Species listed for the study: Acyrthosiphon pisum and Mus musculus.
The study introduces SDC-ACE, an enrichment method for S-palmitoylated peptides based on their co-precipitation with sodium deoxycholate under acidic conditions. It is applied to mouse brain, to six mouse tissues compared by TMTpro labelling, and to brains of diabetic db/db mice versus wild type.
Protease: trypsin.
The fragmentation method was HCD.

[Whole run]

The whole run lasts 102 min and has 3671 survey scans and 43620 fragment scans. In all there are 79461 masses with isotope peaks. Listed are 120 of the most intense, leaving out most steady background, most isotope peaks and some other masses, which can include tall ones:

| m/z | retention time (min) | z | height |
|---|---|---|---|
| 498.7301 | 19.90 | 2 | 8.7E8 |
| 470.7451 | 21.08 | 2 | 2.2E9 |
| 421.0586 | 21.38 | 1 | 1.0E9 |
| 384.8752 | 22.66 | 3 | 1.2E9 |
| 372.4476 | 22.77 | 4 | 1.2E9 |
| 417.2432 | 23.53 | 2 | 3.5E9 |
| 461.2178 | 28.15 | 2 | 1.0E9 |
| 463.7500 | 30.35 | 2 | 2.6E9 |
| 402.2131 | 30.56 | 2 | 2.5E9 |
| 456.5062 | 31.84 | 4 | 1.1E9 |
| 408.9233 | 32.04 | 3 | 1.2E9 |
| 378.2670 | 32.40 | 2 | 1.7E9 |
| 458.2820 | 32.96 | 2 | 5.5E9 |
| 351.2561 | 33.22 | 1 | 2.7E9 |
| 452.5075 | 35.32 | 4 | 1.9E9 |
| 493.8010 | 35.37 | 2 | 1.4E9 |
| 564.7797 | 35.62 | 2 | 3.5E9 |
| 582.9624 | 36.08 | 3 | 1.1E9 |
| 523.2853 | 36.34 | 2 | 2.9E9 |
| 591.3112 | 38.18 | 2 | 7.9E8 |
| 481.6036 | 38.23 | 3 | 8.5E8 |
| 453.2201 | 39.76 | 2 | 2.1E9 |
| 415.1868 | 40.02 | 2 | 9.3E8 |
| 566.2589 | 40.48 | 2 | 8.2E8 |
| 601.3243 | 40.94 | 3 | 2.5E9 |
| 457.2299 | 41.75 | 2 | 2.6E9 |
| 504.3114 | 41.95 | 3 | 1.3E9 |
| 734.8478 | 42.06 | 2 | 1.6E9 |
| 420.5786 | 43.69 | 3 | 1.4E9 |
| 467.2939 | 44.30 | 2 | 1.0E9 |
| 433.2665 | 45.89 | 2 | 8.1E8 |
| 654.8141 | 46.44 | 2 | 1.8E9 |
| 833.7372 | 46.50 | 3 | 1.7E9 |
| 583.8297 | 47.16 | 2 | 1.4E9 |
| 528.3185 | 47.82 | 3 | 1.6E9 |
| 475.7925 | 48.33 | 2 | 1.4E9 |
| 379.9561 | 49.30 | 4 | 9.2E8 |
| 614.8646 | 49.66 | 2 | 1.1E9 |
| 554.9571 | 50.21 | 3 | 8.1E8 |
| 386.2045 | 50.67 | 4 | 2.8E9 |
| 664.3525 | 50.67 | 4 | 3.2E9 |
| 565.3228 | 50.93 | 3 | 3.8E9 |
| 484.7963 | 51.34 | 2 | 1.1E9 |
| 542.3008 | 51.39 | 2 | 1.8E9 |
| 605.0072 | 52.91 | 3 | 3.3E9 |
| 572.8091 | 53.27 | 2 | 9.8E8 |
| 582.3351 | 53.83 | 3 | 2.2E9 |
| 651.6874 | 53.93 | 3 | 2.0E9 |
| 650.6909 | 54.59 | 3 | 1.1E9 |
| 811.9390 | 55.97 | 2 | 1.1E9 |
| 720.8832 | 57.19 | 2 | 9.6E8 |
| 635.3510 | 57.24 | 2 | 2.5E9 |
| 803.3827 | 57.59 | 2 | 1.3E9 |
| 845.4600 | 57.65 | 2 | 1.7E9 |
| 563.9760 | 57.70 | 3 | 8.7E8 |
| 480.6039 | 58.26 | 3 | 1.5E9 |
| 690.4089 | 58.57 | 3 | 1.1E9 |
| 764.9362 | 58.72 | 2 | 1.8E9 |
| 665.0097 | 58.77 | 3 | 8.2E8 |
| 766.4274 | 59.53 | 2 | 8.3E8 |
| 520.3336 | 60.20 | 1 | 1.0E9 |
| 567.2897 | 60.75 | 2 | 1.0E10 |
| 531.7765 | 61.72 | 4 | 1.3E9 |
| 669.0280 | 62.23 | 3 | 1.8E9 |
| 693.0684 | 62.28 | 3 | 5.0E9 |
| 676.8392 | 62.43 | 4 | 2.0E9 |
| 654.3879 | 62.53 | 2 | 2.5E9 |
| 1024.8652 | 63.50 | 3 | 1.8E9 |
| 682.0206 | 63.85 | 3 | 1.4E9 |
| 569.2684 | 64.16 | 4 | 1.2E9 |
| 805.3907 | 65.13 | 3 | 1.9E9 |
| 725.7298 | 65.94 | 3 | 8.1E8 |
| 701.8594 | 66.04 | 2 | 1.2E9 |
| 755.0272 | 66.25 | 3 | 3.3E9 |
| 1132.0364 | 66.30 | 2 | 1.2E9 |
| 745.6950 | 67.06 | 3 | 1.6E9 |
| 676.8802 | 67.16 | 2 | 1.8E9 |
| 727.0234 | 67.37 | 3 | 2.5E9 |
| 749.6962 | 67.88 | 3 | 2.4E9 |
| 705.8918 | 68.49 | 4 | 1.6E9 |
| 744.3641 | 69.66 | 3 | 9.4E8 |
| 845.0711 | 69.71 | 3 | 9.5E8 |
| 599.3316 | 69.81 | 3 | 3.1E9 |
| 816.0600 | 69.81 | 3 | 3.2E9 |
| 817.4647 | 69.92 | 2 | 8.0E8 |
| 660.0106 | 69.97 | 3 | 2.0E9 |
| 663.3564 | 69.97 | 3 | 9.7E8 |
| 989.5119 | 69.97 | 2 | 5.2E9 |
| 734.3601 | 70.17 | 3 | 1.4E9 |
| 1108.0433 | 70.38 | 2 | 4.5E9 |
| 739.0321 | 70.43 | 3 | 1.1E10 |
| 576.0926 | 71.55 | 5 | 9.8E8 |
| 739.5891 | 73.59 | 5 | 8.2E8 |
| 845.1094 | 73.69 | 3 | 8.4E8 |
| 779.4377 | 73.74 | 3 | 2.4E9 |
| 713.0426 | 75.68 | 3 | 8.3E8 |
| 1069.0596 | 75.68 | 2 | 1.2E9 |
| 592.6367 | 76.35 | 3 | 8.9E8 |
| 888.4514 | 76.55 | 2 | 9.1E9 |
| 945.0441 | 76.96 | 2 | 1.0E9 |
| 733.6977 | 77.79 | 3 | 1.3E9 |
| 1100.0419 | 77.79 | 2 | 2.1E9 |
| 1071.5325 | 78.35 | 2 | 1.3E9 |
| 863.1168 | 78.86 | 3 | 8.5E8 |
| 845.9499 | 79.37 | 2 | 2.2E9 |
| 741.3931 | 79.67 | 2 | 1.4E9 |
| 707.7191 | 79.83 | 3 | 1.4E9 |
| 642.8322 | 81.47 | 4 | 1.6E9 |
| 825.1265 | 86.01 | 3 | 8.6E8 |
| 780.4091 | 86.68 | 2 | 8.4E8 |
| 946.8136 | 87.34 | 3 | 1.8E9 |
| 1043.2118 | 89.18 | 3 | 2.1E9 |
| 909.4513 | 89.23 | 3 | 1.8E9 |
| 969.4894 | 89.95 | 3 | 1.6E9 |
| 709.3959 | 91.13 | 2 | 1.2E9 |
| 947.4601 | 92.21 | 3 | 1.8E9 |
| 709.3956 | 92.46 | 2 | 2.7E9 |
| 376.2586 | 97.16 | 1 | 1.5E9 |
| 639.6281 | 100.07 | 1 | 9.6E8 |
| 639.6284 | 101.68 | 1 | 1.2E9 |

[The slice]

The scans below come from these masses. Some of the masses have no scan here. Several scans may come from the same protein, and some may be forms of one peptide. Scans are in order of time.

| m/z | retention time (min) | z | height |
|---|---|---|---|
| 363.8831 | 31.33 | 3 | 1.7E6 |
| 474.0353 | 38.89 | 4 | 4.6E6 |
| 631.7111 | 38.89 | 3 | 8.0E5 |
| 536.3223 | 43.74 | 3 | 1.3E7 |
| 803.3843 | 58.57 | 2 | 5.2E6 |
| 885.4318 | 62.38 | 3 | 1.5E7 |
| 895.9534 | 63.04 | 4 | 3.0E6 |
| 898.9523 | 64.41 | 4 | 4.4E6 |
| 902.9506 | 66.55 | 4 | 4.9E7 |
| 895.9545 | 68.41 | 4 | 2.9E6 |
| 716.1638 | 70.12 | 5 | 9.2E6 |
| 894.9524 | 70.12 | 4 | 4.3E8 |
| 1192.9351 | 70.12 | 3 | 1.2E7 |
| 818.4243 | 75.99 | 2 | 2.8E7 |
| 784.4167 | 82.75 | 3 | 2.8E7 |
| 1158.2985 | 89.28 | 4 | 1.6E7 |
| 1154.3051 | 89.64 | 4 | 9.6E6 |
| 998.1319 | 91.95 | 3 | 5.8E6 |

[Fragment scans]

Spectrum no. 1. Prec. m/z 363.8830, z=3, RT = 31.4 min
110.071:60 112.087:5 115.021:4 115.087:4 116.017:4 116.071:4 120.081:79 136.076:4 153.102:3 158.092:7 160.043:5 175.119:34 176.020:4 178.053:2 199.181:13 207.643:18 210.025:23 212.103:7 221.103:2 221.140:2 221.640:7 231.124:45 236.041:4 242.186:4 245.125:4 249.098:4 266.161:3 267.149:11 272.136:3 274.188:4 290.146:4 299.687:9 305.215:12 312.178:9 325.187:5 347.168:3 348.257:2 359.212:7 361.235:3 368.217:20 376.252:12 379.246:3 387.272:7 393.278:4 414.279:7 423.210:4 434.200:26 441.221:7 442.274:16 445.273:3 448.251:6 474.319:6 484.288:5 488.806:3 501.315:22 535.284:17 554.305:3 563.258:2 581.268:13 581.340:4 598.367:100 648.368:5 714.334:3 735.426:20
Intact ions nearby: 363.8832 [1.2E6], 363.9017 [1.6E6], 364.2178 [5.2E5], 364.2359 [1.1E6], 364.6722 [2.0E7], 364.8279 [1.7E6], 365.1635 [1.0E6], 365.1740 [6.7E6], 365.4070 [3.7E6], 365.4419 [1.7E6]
Best match: (+304.21)-HLSSVSR
P(correct): 95%
Close rivals: none
Identified fragments: immonium H 110.071 | y1 175.119 | y5 535.284 | b1 442.274 | intact tag 305.215 | a1 414.279 | y1-17 158.092 | b1(2+) 221.640 | y4 448.251 | y6 648.368 | immonium R-17 112.087 | y2-17 245.125

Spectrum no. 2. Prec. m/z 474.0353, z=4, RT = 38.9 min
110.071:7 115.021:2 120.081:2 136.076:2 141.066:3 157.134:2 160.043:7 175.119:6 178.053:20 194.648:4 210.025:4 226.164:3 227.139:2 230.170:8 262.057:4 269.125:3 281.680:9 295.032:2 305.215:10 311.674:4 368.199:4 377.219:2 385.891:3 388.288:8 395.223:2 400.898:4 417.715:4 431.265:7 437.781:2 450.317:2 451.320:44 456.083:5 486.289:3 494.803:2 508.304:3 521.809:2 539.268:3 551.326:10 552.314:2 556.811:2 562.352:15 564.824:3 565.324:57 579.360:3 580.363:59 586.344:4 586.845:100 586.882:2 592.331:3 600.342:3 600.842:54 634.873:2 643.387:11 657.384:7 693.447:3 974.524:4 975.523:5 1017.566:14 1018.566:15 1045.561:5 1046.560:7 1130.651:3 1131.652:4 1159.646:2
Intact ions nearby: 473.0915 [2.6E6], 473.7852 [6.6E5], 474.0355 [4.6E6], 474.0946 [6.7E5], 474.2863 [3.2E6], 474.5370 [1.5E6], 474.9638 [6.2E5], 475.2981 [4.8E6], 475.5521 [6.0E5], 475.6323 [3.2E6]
Best match: GTK(+304.21)NRPGNALEK(+304.21)
P(correct): 99%
Close rivals: none
Identified fragments: y2 580.363 | b8(2+) 565.324 | b9(2+) 600.842 | y1 451.320 | y2-18 562.352 | intact tag 305.215 | y2-18(2+) 281.680 | b10(2+) 657.384 | b5(2+) 431.265 | b9(3+) 400.898 | y8-17(2+) 586.344 | y1(2+) 226.164 | b7(2+) 508.304 | y3 693.447 | b9-17(2+) 592.331 | int PGN 269.125 | b2-18 141.066 | b8-17(2+) 556.811 | b8(3+) 377.219

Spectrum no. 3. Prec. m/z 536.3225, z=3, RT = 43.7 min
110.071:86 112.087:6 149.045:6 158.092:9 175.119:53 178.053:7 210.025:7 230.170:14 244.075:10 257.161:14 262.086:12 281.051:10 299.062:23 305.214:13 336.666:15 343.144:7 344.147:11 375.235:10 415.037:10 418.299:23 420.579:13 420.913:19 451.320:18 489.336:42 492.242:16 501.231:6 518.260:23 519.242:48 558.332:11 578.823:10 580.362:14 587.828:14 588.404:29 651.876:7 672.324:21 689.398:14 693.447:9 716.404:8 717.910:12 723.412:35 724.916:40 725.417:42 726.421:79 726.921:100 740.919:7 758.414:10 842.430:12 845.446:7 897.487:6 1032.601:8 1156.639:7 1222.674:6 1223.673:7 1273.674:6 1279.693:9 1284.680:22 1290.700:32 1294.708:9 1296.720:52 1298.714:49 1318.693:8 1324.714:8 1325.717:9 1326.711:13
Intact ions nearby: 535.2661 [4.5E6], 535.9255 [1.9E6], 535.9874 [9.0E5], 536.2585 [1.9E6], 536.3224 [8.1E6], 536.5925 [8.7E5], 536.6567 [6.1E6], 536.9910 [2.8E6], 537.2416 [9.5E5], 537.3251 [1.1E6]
Compared with scan 2, this peptide measures about 286.17 Da lighter. Recurring here: scan 2's y1, y2 and y3.
Best match: (+304.21)-NRPGNALEK(+304.21)
P(correct): 90%
Close rivals: none
Identified fragments: y1 451.320 | y2 580.362 | intact tag 305.214 | b2-17 558.332 | b8(2+) 578.823 | y3 693.447 | y7 1032.601 | b8 1156.639 | b6-17 897.487 | immonium R-17 112.087

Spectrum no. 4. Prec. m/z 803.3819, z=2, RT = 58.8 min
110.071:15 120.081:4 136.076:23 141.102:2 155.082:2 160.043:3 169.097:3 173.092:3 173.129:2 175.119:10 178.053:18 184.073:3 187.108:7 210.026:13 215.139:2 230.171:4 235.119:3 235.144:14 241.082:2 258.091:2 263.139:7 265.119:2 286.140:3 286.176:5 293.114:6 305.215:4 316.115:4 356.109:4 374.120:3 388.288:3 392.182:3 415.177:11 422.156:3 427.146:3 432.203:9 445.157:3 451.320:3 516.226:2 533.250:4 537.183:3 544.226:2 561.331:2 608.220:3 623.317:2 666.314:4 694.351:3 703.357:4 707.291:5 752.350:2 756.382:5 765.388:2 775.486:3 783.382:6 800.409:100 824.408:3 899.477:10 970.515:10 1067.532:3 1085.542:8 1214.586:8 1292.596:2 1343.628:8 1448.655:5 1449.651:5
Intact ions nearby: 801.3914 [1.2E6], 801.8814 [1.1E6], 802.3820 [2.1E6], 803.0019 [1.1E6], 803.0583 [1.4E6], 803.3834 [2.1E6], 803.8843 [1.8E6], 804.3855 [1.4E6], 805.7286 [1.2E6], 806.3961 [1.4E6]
Best match: VYEEDAVPGLTPC(+57.02)R
P(correct): 99%
Close rivals: none
Identified fragments: y7 800.409 | immonium Y 136.076 | a2 235.144 | y3-17 415.177 | y1 175.119 | y8 899.477 | y9 970.515 | y3 432.203 | y10 1085.542 | y11 1214.586 | y12 1343.628 | b2 263.139 | y7-17 783.382 | int YE 293.114 | b6 707.291 | int EED-18 356.109 | y4 533.250 | int EDA 316.115 | y6 703.357 | int YEED 537.183 | int EEDA 445.157 | int EED 374.120 | int DAV 286.140 | int YEE 422.156 | y10-18 1067.532 | b3 392.182 | int YE-28 265.119 | y4-17 516.226 | int PC(+57.02) 258.091 | int LT 215.139 | int PG 155.082

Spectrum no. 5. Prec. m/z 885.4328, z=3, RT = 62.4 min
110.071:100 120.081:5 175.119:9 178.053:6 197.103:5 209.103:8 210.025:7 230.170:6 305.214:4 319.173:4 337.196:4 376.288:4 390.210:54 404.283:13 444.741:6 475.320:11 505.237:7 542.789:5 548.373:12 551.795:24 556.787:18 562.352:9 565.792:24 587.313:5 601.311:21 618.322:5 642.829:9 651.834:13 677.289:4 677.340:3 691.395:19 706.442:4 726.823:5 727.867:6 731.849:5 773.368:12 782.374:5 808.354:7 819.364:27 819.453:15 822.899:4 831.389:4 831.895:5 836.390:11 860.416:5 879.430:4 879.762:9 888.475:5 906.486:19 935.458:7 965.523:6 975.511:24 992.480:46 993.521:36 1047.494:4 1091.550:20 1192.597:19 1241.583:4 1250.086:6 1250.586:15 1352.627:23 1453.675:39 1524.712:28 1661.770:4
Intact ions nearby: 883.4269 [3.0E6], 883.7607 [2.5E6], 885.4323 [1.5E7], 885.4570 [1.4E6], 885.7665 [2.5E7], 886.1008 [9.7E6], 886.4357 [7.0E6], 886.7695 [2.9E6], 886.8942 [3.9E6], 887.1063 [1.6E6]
Best match: (+304.21)-VASEQSSHATC(+57.02)TVGVW(+31.99)IDAGSR
P(correct): 90%
Close rivals: none
Identified fragments: immonium H 110.071 | y4 390.210 | y9 992.480 | y13 1453.675 | b7 993.521 | y14 1524.712 | y7-17 819.364 | b7-18 975.511 | b8(2+) 565.792 | y12 1352.627 | b9(2+) 601.311 | y10 1091.550 | y11 1192.597 | b4 691.395 | b6 906.486 | b8-18(2+) 556.787 | b5 819.453 | b1 404.283 | b10(2+) 651.834 | b12-18(2+) 773.368 | y7 836.390 | b2 475.320 | y1 175.119 | b3 562.352 | b10-18(2+) 642.829 | parent-17(3+) 879.762 | int HA 209.103 | y8 935.458 | y5 505.237 | a7 965.523 | b11(2+) 731.849 | b14(2+) 860.416 | b6-18 888.475 | y6 618.322 | y15(2+) 13C 831.895 | b12(2+) 782.374 | b13-18(2+) 822.899 | y15 1661.770 | a1 376.288 | y3 319.173 | parent-18(3+) 879.430 | intact tag 305.214 | y15(2+) 831.389

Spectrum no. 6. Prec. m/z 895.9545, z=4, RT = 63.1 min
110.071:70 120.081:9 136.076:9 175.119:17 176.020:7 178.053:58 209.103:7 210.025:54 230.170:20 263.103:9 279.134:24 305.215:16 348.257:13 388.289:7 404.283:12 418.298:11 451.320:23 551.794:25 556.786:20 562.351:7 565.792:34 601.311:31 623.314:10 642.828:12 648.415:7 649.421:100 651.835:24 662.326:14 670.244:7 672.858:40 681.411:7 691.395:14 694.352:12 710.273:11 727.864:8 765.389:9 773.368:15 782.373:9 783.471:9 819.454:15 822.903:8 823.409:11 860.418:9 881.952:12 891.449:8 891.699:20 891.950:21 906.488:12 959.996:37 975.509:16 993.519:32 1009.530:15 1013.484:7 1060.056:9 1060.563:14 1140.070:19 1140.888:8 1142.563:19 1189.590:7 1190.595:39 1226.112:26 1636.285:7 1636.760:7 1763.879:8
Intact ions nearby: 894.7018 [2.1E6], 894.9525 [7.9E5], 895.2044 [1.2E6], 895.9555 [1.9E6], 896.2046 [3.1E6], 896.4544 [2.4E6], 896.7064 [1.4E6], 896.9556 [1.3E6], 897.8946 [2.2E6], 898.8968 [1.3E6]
Compared with scan 5, this peptide measures about 926.51 Da heavier. Recurring here: that scan's b5, b6, b7, b8(2+), b9(2+), b10(2+), b12(2+) and b14(2+).
Best match: (+304.21)-VASEQSSHATC(+57.02)TVGVW(+3.99)IDAGSRYETEK(+304.21)
P(correct): 85%
Close rivals: none
Identified fragments: immonium H 110.071 | y9(2+) 672.858 | y18(2+) 1190.595 | y14(2+) 959.996 | b8(2+) 565.792 | b7 993.519 | b9(2+) 601.311 | y19(2+) 1226.112 | b10(2+) 651.835 | y1 451.320 | parent-17(4+) 13C 891.950 | parent-17(4+) 891.699 | b8-18(2+) 556.786 | y17(2+) 1140.070 | b7-18 975.509 | intact tag 305.215 | b12-18(2+) 773.368 | b5 819.454 | y15(2+) 1009.530 | b4 691.395 | y16(2+) 13C 1060.563 | b1 404.283 | b10-18(2+) 642.828 | b6 906.488 | y12(2+) 881.952 | b13-18(2+) 13C 823.409 | b14(2+) 860.418 | y16(2+) 1060.056 | b12(2+) 782.373 | immonium Y 136.076 | b13-18(2+) 822.903 | parent-18(4+) 891.449 | b3 562.351 | int HA 209.103 | y3 681.411

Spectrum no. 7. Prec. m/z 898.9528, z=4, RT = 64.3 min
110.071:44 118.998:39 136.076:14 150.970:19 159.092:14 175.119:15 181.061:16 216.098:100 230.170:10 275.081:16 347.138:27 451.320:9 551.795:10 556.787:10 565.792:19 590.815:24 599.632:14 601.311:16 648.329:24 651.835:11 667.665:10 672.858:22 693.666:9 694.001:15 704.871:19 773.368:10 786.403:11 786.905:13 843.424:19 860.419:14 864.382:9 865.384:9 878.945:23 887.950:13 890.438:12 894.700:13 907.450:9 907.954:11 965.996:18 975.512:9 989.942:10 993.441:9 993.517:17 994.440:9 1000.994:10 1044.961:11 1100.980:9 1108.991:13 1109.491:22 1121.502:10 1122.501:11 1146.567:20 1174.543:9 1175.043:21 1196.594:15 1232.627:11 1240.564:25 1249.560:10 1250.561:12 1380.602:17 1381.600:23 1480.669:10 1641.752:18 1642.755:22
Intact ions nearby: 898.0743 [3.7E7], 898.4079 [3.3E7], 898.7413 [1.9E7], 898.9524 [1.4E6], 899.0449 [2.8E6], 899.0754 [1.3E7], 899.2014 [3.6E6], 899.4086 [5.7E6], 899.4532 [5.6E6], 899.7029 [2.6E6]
Best match: (+304.21)-VASEQSSHATC(+57.02)TVGVW(+15.99)IDAGSRYETEK(+304.21)
P(correct): 40%
Close rivals: none
Identified fragments: int AGS 216.098 | immonium H 110.071 | y12-18(2+) 878.945 | y9(2+) 672.858 | b8(2+) 565.792 | y14(2+) 965.996 | b7 993.517 | b9(2+) 601.311 | y18(2+) 1196.594 | b14(2+) 860.419 | immonium W 159.092 | immonium Y 136.076 | y12(2+) 887.950 | parent-17(4+) 894.700 | b10(2+) 651.835 | b8-18(2+) 556.787 | b12-18(2+) 773.368 | y1 451.320 | b7-18 975.512

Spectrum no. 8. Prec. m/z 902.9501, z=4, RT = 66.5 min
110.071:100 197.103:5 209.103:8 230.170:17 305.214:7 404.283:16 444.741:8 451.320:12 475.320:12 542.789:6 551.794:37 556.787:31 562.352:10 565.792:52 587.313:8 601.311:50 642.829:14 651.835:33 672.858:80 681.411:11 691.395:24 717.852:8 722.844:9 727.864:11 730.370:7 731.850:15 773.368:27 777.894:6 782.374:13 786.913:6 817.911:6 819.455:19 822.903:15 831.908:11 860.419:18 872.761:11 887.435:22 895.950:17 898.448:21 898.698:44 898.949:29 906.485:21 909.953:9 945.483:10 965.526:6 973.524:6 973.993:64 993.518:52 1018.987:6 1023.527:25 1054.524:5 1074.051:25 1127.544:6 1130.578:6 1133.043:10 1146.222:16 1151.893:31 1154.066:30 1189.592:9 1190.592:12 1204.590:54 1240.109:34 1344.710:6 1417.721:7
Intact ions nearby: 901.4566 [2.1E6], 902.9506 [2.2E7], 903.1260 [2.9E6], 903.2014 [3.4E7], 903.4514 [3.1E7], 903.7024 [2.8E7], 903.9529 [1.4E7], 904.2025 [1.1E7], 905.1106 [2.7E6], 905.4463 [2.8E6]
Relative to scan 5, this peptide measures about 954.49 Da heavier. The peaks in common include scan 5's b6, b7, b8(2+), b9(2+), b10(2+), b11(2+), b12(2+) and b14(2+). Moved by the same mass: that scan's y4 to 1344.710 (y9 here).
Best match: (+304.21)-VASEQSSHATC(+57.02)TVGVW(+31.99)IDAGSRYETEK(+304.21)
P(correct): 90%
Close rivals: none
Identified fragments: immonium H 110.071 | y9(2+) 672.858 | y14(2+) 973.993 | y18(2+) 1204.590 | b7 993.518 | b8(2+) 565.792 | b9(2+) 601.311 | parent-17(4+) 898.698 | y19(2+) 1240.109 | b10(2+) 651.835 | b8-18(2+) 556.787 | y17(2+) 1154.066 | parent-17(4+) 13C 898.949 | b12-18(2+) 773.368 | y15(2+) 1023.527 | y16(2+) 1074.051 | b4 691.395 | y12-17(2+) 887.435 | b6 906.485 | parent-18(4+) 898.448 | b5 819.455 | b14(2+) 860.419 | y12(2+) 895.950 | b1 404.283 | b13-18(2+) 822.903 | b11(2+) 731.850 | b10-18(2+) 642.829 | b12(2+) 782.374 | y1 451.320 | b2 475.320 | b13(2+) 831.908 | y3 681.411 | y20(3+) 872.761 | b18(2+) 1133.043 | y13(2+) 945.483 | b3 562.352 | b15(2+) 909.953 | b11-18(2+) 722.844 | int HA 209.103 | y10(2+) 730.370 | intact tag 305.214 | y11(2+) 786.913 | y5 973.524 | a7 965.526 | y9 1344.710 | b8 1130.578 | b16(2+) 1018.987

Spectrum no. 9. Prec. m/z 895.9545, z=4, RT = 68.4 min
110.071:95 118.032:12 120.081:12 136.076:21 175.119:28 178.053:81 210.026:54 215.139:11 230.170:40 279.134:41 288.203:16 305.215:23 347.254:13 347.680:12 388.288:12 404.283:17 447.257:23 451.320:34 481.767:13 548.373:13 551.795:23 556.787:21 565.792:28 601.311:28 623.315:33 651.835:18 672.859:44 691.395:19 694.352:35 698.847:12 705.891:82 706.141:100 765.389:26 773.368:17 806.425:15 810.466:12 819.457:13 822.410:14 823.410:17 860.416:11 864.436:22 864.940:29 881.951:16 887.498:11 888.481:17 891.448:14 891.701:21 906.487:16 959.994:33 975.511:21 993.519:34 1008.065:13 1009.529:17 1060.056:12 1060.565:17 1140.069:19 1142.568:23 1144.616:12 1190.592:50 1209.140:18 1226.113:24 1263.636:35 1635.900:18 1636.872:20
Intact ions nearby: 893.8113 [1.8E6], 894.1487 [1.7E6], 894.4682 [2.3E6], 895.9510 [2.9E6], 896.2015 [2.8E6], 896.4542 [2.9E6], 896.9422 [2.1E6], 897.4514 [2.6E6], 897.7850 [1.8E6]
Same precursor as scan 6, but 5 min later. The peaks in common include that scan's y9(2+), y12(2+), y14(2+), y15(2+), y16(2+), y17(2+), y18(2+) and y19(2+).
Best match: (+304.21)-VASEQSSHATC(+57.02)TVGVW(+3.99)IDAGSRYETEK(+304.21)
P(correct): 85%
Close rivals: none
Identified fragments: immonium H 110.071 | y18(2+) 1190.592 | y9(2+) 672.859 | y1 451.320 | b7 993.519 | y14(2+) 959.994 | b9(2+) 601.311 | b8(2+) 565.792 | y19(2+) 1226.113 | intact tag 305.215 | b8-18(2+) 556.787 | parent-17(4+) 891.701 | immonium Y 136.076 | b7-18 975.511 | b4 691.395 | y17(2+) 1140.069 | b10(2+) 651.835 | b1 404.283 | b6-18 888.481 | y16(2+) 13C 1060.565 | b12-18(2+) 773.368 | y15(2+) 1009.529 | b6 906.487 | y12(2+) 881.951 | parent-18(4+) 891.448 | b5 819.457 | y16(2+) 1060.056 | b14(2+) 860.416

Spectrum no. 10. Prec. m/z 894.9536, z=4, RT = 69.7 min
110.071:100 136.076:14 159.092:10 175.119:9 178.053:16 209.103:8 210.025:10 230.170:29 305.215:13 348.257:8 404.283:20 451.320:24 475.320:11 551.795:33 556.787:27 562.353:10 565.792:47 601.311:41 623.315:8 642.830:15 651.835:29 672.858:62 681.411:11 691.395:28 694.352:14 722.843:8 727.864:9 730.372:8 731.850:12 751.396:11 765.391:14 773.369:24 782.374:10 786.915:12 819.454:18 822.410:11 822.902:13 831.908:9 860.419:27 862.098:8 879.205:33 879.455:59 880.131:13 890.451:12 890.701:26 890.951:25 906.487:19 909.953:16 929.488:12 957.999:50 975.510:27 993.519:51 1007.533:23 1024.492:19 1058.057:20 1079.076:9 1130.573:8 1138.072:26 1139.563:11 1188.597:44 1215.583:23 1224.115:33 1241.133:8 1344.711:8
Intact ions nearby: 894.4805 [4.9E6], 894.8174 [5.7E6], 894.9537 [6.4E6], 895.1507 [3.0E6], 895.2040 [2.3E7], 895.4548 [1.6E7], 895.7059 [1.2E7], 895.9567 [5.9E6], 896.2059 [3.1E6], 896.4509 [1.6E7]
Relative to scan 6, the neutral mass is about 4.00 Da lighter. Recurring here: that scan's b8(2+), b9(2+), b10(2+), b12(2+), b14(2+), y1, y3 and y9(2+). Shifted by that mass, divided by the ion's charge: scan 6's y14(2+) to 957.999, y15(2+) to 1007.533, y16(2+) to 1058.057, y17(2+) to 1138.072, y18(2+) to 1188.597.
Best match: (+304.21)-VASEQSSHATC(+57.02)TVGVWIDAGSRYETEK(+304.21)
P(correct): 99%
Close rivals: none
Identified fragments: immonium H 110.071 | y9(2+) 672.858 | b7 993.519 | y14(2+) 957.999 | b8(2+) 565.792 | y18(2+) 1188.597 | b9(2+) 601.311 | y19(2+) 1224.115 | b10(2+) 651.835 | b4 691.395 | b8-18(2+) 556.787 | b14(2+) 860.419 | b7-18 975.510 | parent-17(4+) 890.701 | y17(2+) 1138.072 | parent-17(4+) 13C 890.951 | b12-18(2+) 773.369 | y1 451.320 | b21-18(2+) 1215.583 | y15(2+) 1007.533 | y16(2+) 1058.057 | b1 404.283 | b6 906.487 | b5 819.454 | b15(2+) 909.953 | b10-18(2+) 642.830 | immonium Y 136.076 | b13-18(2+) 822.902 | intact tag 305.215 | parent-18(4+) 890.451 | y11(2+) 786.915 | b11(2+) 731.850 | y13(2+) 929.488 | b2 475.320 | y3 681.411 | b12(2+) 782.374 | immonium W 159.092 | b3 562.353 | b13(2+) 831.908 | y10(2+) 730.372 | int HA 209.103 | b8 1130.573 | y9 1344.711 | y20(3+) 862.098 | b11-18(2+) 722.843

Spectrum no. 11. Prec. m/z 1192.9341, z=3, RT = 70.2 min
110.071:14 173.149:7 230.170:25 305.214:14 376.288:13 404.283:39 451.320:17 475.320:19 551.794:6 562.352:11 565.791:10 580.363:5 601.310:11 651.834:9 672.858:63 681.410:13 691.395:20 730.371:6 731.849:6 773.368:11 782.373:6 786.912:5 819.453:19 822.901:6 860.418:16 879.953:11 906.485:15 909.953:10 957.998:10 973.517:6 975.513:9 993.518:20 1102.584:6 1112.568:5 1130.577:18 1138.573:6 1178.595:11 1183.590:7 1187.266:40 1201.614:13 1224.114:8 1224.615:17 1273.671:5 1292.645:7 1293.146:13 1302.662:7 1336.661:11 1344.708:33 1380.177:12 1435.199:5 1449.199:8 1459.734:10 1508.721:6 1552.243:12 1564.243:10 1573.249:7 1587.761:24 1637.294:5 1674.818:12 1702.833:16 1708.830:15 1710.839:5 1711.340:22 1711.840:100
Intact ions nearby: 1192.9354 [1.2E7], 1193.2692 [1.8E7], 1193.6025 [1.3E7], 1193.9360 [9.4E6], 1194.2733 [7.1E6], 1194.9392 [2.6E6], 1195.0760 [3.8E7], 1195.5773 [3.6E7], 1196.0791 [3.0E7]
Same neutral mass as scan 10, at another charge and at about the same time. The peaks in common include that scan's y1, y3, y9, y9(2+), y10(2+), y11(2+), y14(2+) and y19(2+).
Best match: (+304.21)-VASEQSSHATC(+57.02)TVGVWIDAGSRYETEK(+304.21)
P(correct): 99%
Close rivals: none
Identified fragments: y9(2+) 672.858 | parent-17(3+) 1187.266 | b1 404.283 | y9 1344.708 | b7 993.518 | b4 691.395 | b2 475.320 | b5 819.453 | b8 1130.577 | y19(2+) 13C 1224.615 | y1 451.320 | b14(2+) 860.418 | b6 906.485 | intact tag 305.214 | immonium H 110.071 | a1 376.288 | b9 1201.614 | y20(2+) 13C 1293.146 | y3 681.410 | b9(2+) 601.310 | b12-18(2+) 773.368 | b3 562.352 | y12(2+) 879.953 | y10 1459.734 | y14(2+) 957.998 | b8(2+) 565.791 | b15(2+) 909.953 | b10(2+) 651.834 | b7-18 975.513 | y19(2+) 1224.114 | y20(2+) 1292.645 | b10 1302.662 | b13-18(2+) 822.901 | a8 1102.584 | y5 973.517 | y10(2+) 730.371 | b12(2+) 782.373 | b11(2+) 731.849 | y11(2+) 786.912 | y23-17(2+) 1435.199 | b8-18 1112.568 | y8 1273.671 | y2 580.363

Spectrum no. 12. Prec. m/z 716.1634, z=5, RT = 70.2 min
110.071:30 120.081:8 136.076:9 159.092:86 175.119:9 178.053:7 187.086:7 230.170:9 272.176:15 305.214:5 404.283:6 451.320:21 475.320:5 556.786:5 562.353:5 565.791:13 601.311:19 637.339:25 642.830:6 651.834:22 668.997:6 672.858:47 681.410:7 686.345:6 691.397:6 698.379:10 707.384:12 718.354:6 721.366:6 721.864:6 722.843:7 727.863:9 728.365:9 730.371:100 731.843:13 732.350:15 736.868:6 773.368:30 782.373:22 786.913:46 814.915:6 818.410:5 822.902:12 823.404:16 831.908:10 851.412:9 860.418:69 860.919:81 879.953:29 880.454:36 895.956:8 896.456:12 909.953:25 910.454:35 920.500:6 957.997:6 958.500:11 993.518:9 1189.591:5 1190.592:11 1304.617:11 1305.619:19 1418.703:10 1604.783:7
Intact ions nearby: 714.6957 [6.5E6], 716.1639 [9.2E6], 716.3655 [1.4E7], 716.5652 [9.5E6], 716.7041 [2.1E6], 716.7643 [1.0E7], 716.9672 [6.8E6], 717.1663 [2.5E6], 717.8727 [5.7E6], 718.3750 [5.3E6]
The same neutral mass as scan 11, in a different charge state and at about the same time. Recurring here: that scan's b15(2+), y1, y3, y9(2+), y10(2+), y11(2+), y12(2+) and y14(2+).
Best match: (+304.21)-VASEQSSHATC(+57.02)TVGVWIDAGSRYETEK(+304.21)
P(correct): 99%
Close rivals: none
Identified fragments: y10(2+) 730.371 | immonium W 159.092 | b14(2+) 13C 860.919 | b14(2+) 860.418 | y9(2+) 672.858 | y11(2+) 786.913 | y12(2+) 13C 880.454 | b15(2+) 13C 910.454 | immonium H 110.071 | b12-18(2+) 773.368 | y12(2+) 879.953 | y8(2+) 637.339 | b15(2+) 909.953 | b10(2+) 651.834 | b12(2+) 782.373 | y1 451.320 | b9(2+) 601.311 | b13-18(2+) 13C 823.404 | b11(2+) 13C 732.350 | b11(2+) 731.843 | b8(2+) 565.791 | b13-18(2+) 822.902 | y14(2+) 13C 958.500 | b13(2+) 831.908 | immonium Y 136.076 | b7 993.518 | b14-18(2+) 851.412 | b11-18(2+) 722.843 | y3 681.410 | y14(2+) 957.997 | b1 404.283 | b10-18(2+) 642.830 | y10-17(2+) 721.864 | b4 691.397 | y10-18(2+) 721.366 | b2 475.320 | intact tag 305.214 | b3 562.353 | b8-18(2+) 556.786

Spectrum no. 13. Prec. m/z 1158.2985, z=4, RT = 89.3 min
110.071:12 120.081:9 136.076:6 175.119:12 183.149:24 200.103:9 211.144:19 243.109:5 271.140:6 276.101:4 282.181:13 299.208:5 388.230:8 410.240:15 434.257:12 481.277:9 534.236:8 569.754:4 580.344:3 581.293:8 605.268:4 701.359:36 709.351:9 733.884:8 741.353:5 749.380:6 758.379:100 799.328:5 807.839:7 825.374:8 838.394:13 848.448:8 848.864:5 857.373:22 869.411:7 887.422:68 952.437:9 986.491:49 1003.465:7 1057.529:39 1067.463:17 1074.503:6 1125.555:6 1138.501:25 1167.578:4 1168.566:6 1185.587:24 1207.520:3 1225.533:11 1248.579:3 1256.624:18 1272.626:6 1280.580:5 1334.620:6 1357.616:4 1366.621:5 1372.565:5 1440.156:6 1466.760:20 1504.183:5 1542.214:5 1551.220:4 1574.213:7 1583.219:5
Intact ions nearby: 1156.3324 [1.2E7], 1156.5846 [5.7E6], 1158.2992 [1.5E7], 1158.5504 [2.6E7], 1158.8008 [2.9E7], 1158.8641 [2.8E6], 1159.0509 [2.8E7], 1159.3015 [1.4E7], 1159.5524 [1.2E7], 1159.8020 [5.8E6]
Best match: (+304.21)-EM(+15.99)QENDASM(+15.99)QNVVFDYLHATAFQGTPLAQAVEGPSENVR
P(correct): 99%
Close rivals: none
Identified fragments: y7 758.379 | y8 887.422 | y9 986.491 | y10 1057.529 | y6 701.359 | b7 1138.501 | y11 1185.587 | int PL-28 183.149 | y14 1466.760 | int PL 211.144 | y12 1256.624 | b6 1067.463 | int PLAQ 410.240 | int PLA 282.181 | b4 838.394 | y1 175.119 | b1 434.257 | immonium H 110.071 | b8 1225.533 | int PLAQA 481.277 | immonium F 120.081 | b3 709.351 | int AQ 200.103 | b5 952.437 | b2 581.293 | y14(2+) 733.884 | y3 388.230 | b6-64 1003.465 | y8-18 869.411 | b25-17(2+) 1574.213 | immonium Y 136.076 | y11-17 1168.566 | b7-64 1074.503 | int AQA 271.140 | int QN 243.109 | y7-17 741.353 | b9 1372.565 | b21-17(2+) 1357.616 | y11-18 1167.578 | int M(+15.99)Q 276.101 | b8-18 1207.520 | int PLAQAV 580.344

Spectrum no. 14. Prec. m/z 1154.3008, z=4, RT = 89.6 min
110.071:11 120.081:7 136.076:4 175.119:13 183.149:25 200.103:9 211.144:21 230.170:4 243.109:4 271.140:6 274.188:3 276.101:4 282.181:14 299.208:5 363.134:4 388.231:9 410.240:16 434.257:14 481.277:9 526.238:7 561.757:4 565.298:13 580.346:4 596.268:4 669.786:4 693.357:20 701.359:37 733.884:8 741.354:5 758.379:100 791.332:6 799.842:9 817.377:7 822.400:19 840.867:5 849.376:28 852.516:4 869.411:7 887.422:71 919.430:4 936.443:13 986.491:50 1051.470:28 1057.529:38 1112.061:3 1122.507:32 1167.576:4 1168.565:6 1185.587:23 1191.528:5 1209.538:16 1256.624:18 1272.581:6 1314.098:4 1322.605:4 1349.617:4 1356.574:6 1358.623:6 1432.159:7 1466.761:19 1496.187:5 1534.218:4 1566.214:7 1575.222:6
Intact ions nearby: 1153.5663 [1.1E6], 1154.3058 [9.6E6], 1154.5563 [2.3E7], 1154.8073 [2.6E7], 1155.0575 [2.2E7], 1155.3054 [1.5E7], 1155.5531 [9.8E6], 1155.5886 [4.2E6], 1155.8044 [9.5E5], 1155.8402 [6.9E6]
Relative to scan 13, the neutral mass is about 15.99 Da lighter. Recurring here: that scan's y7, y8, y9, y10, y11, y12, y14 and y14(2+). Shifted by that mass: scan 13's b2 to 565.298, b3 to 693.357, b4 to 822.400, b5 to 936.443, b6 to 1051.470.
Best match: (+304.21)-EMQENDASM(+15.99)QNVVFDYLHATAFQGTPLAQAVEGPSENVR
P(correct): 99%
Close rivals: none
Identified fragments: y7 758.379 | y8 887.422 | y9 986.491 | y10 1057.529 | y6 701.359 | b7 1122.507 | b6 1051.470 | int PL-28 183.149 | y11 1185.587 | int PL 211.144 | b3 693.357 | y14 1466.761 | b4 822.400 | y12 1256.624 | b8 1209.538 | int PLAQ 410.240 | b1 434.257 | int PLA 282.181 | b2 565.298 | y1 175.119 | b5 936.443 | immonium H 110.071 | y3 388.231 | int PLAQA 481.277 | int AQ 200.103 | y14(2+) 733.884 | b25-17(2+) 1566.214 | y8-18 869.411 | immonium F 120.081 | y11-17 1168.565 | int AQA 271.140 | b9 1356.574 | y7-17 741.354 | b8-18 1191.528 | b21-17(2+) 1349.617 | int QN 243.109 | immonium Y 136.076 | int M(+15.99)Q 276.101 | int PLAQAV 580.346 | int SM(+15.99)Q 363.134 | b20-17(2+) 1314.098 | y11-18 1167.576 | b20(2+) 1322.605 | y2 274.188

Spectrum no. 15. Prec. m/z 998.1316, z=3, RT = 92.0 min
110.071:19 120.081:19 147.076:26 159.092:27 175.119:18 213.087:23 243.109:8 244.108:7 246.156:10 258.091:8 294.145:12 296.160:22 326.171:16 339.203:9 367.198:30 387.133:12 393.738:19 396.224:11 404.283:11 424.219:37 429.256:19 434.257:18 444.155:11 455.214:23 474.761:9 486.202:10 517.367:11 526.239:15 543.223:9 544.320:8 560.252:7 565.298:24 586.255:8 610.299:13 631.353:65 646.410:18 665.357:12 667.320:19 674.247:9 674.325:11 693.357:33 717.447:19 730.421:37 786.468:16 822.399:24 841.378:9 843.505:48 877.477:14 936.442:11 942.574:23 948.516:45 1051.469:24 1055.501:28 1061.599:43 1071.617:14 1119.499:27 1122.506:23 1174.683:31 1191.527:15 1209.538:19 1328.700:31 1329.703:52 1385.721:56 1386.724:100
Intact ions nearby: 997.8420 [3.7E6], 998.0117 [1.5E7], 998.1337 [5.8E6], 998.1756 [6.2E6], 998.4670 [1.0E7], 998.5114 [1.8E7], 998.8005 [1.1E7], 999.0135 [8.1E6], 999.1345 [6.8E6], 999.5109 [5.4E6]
Compared with scan 14, this peptide measures about 1621.80 Da lighter. The peaks in common include scan 14's b1, b2, b3, b4, b5, b6, b7 and b8.
Best match: (+304.21)-EMQENDASMQNVVFDYLHATAFQ
P(correct): 99%
Close rivals: none
Identified fragments: b3 693.357 | y1 147.076 | b6 1051.469 | b4 822.399 | b2 565.298 | b7 1122.506 | immonium H 110.071 | immonium F 120.081 | b8 1209.538 | b1 434.257 | b8-18 1191.527 | a3 665.357 | y2 294.145 | y6 674.325 | b5 936.442

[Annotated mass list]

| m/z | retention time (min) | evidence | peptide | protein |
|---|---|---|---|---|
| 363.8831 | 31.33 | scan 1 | (+304.21)-HLSSVSR | Uqcrc1 |
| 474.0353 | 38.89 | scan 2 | GTK(+304.21)NRPGNALEK(+304.21) | Uqcrc1 |
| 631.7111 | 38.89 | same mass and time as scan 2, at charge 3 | GTK(+304.21)NRPGNALEK(+304.21) | Uqcrc1 |
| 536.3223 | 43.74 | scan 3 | (+304.21)-NRPGNALEK(+304.21) | Uqcrc1 |
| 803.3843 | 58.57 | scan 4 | VYEEDAVPGLTPC(+57.02)R | Uqcrc1 |
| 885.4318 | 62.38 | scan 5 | (+304.21)-VASEQSSHATC(+57.02)TVGVW(+31.99)IDAGSR | Uqcrc1 |
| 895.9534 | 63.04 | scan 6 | (+304.21)-VASEQSSHATC(+57.02)TVGVW(+3.99)IDAGSRYETEK(+304.21) | Uqcrc1 |
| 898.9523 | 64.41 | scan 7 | (+304.21)-VASEQSSHATC(+57.02)TVGVW(+15.99)IDAGSRYETEK(+304.21) (only a guess) | Uqcrc1, if the peptide is right |
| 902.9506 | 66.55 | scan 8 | (+304.21)-VASEQSSHATC(+57.02)TVGVW(+31.99)IDAGSRYETEK(+304.21) | Uqcrc1 |
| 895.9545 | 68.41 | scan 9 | (+304.21)-VASEQSSHATC(+57.02)TVGVW(+3.99)IDAGSRYETEK(+304.21) | Uqcrc1 |
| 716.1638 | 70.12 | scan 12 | (+304.21)-VASEQSSHATC(+57.02)TVGVWIDAGSRYETEK(+304.21) | Uqcrc1 |
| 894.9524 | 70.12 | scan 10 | (+304.21)-VASEQSSHATC(+57.02)TVGVWIDAGSRYETEK(+304.21) | Uqcrc1 |
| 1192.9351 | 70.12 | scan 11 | (+304.21)-VASEQSSHATC(+57.02)TVGVWIDAGSRYETEK(+304.21) | Uqcrc1 |
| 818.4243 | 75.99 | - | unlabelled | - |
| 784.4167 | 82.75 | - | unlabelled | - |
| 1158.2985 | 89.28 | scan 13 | (+304.21)-EM(+15.99)QENDASM(+15.99)QNVVFDYLHATAFQGTPLAQAVEGPSENVR | Uqcrc1 |
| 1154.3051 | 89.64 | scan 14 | (+304.21)-EMQENDASM(+15.99)QNVVFDYLHATAFQGTPLAQAVEGPSENVR | Uqcrc1 |
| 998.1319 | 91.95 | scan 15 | (+304.21)-EMQENDASMQNVVFDYLHATAFQ | Uqcrc1 |

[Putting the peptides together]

- Scans 1, 2, 3, 4, 5, 6, 8, 9, 10, 11, 12, 13, 14 and 15: 8 peptides of Cytochrome b-c1 complex subunit 1, mitochondrial (Uqcrc1, Q9CZ13). These scans cover residues 59-85, 100-111, 171-209 and 249-269 of its 480 residues. Scan 7 may belong here too.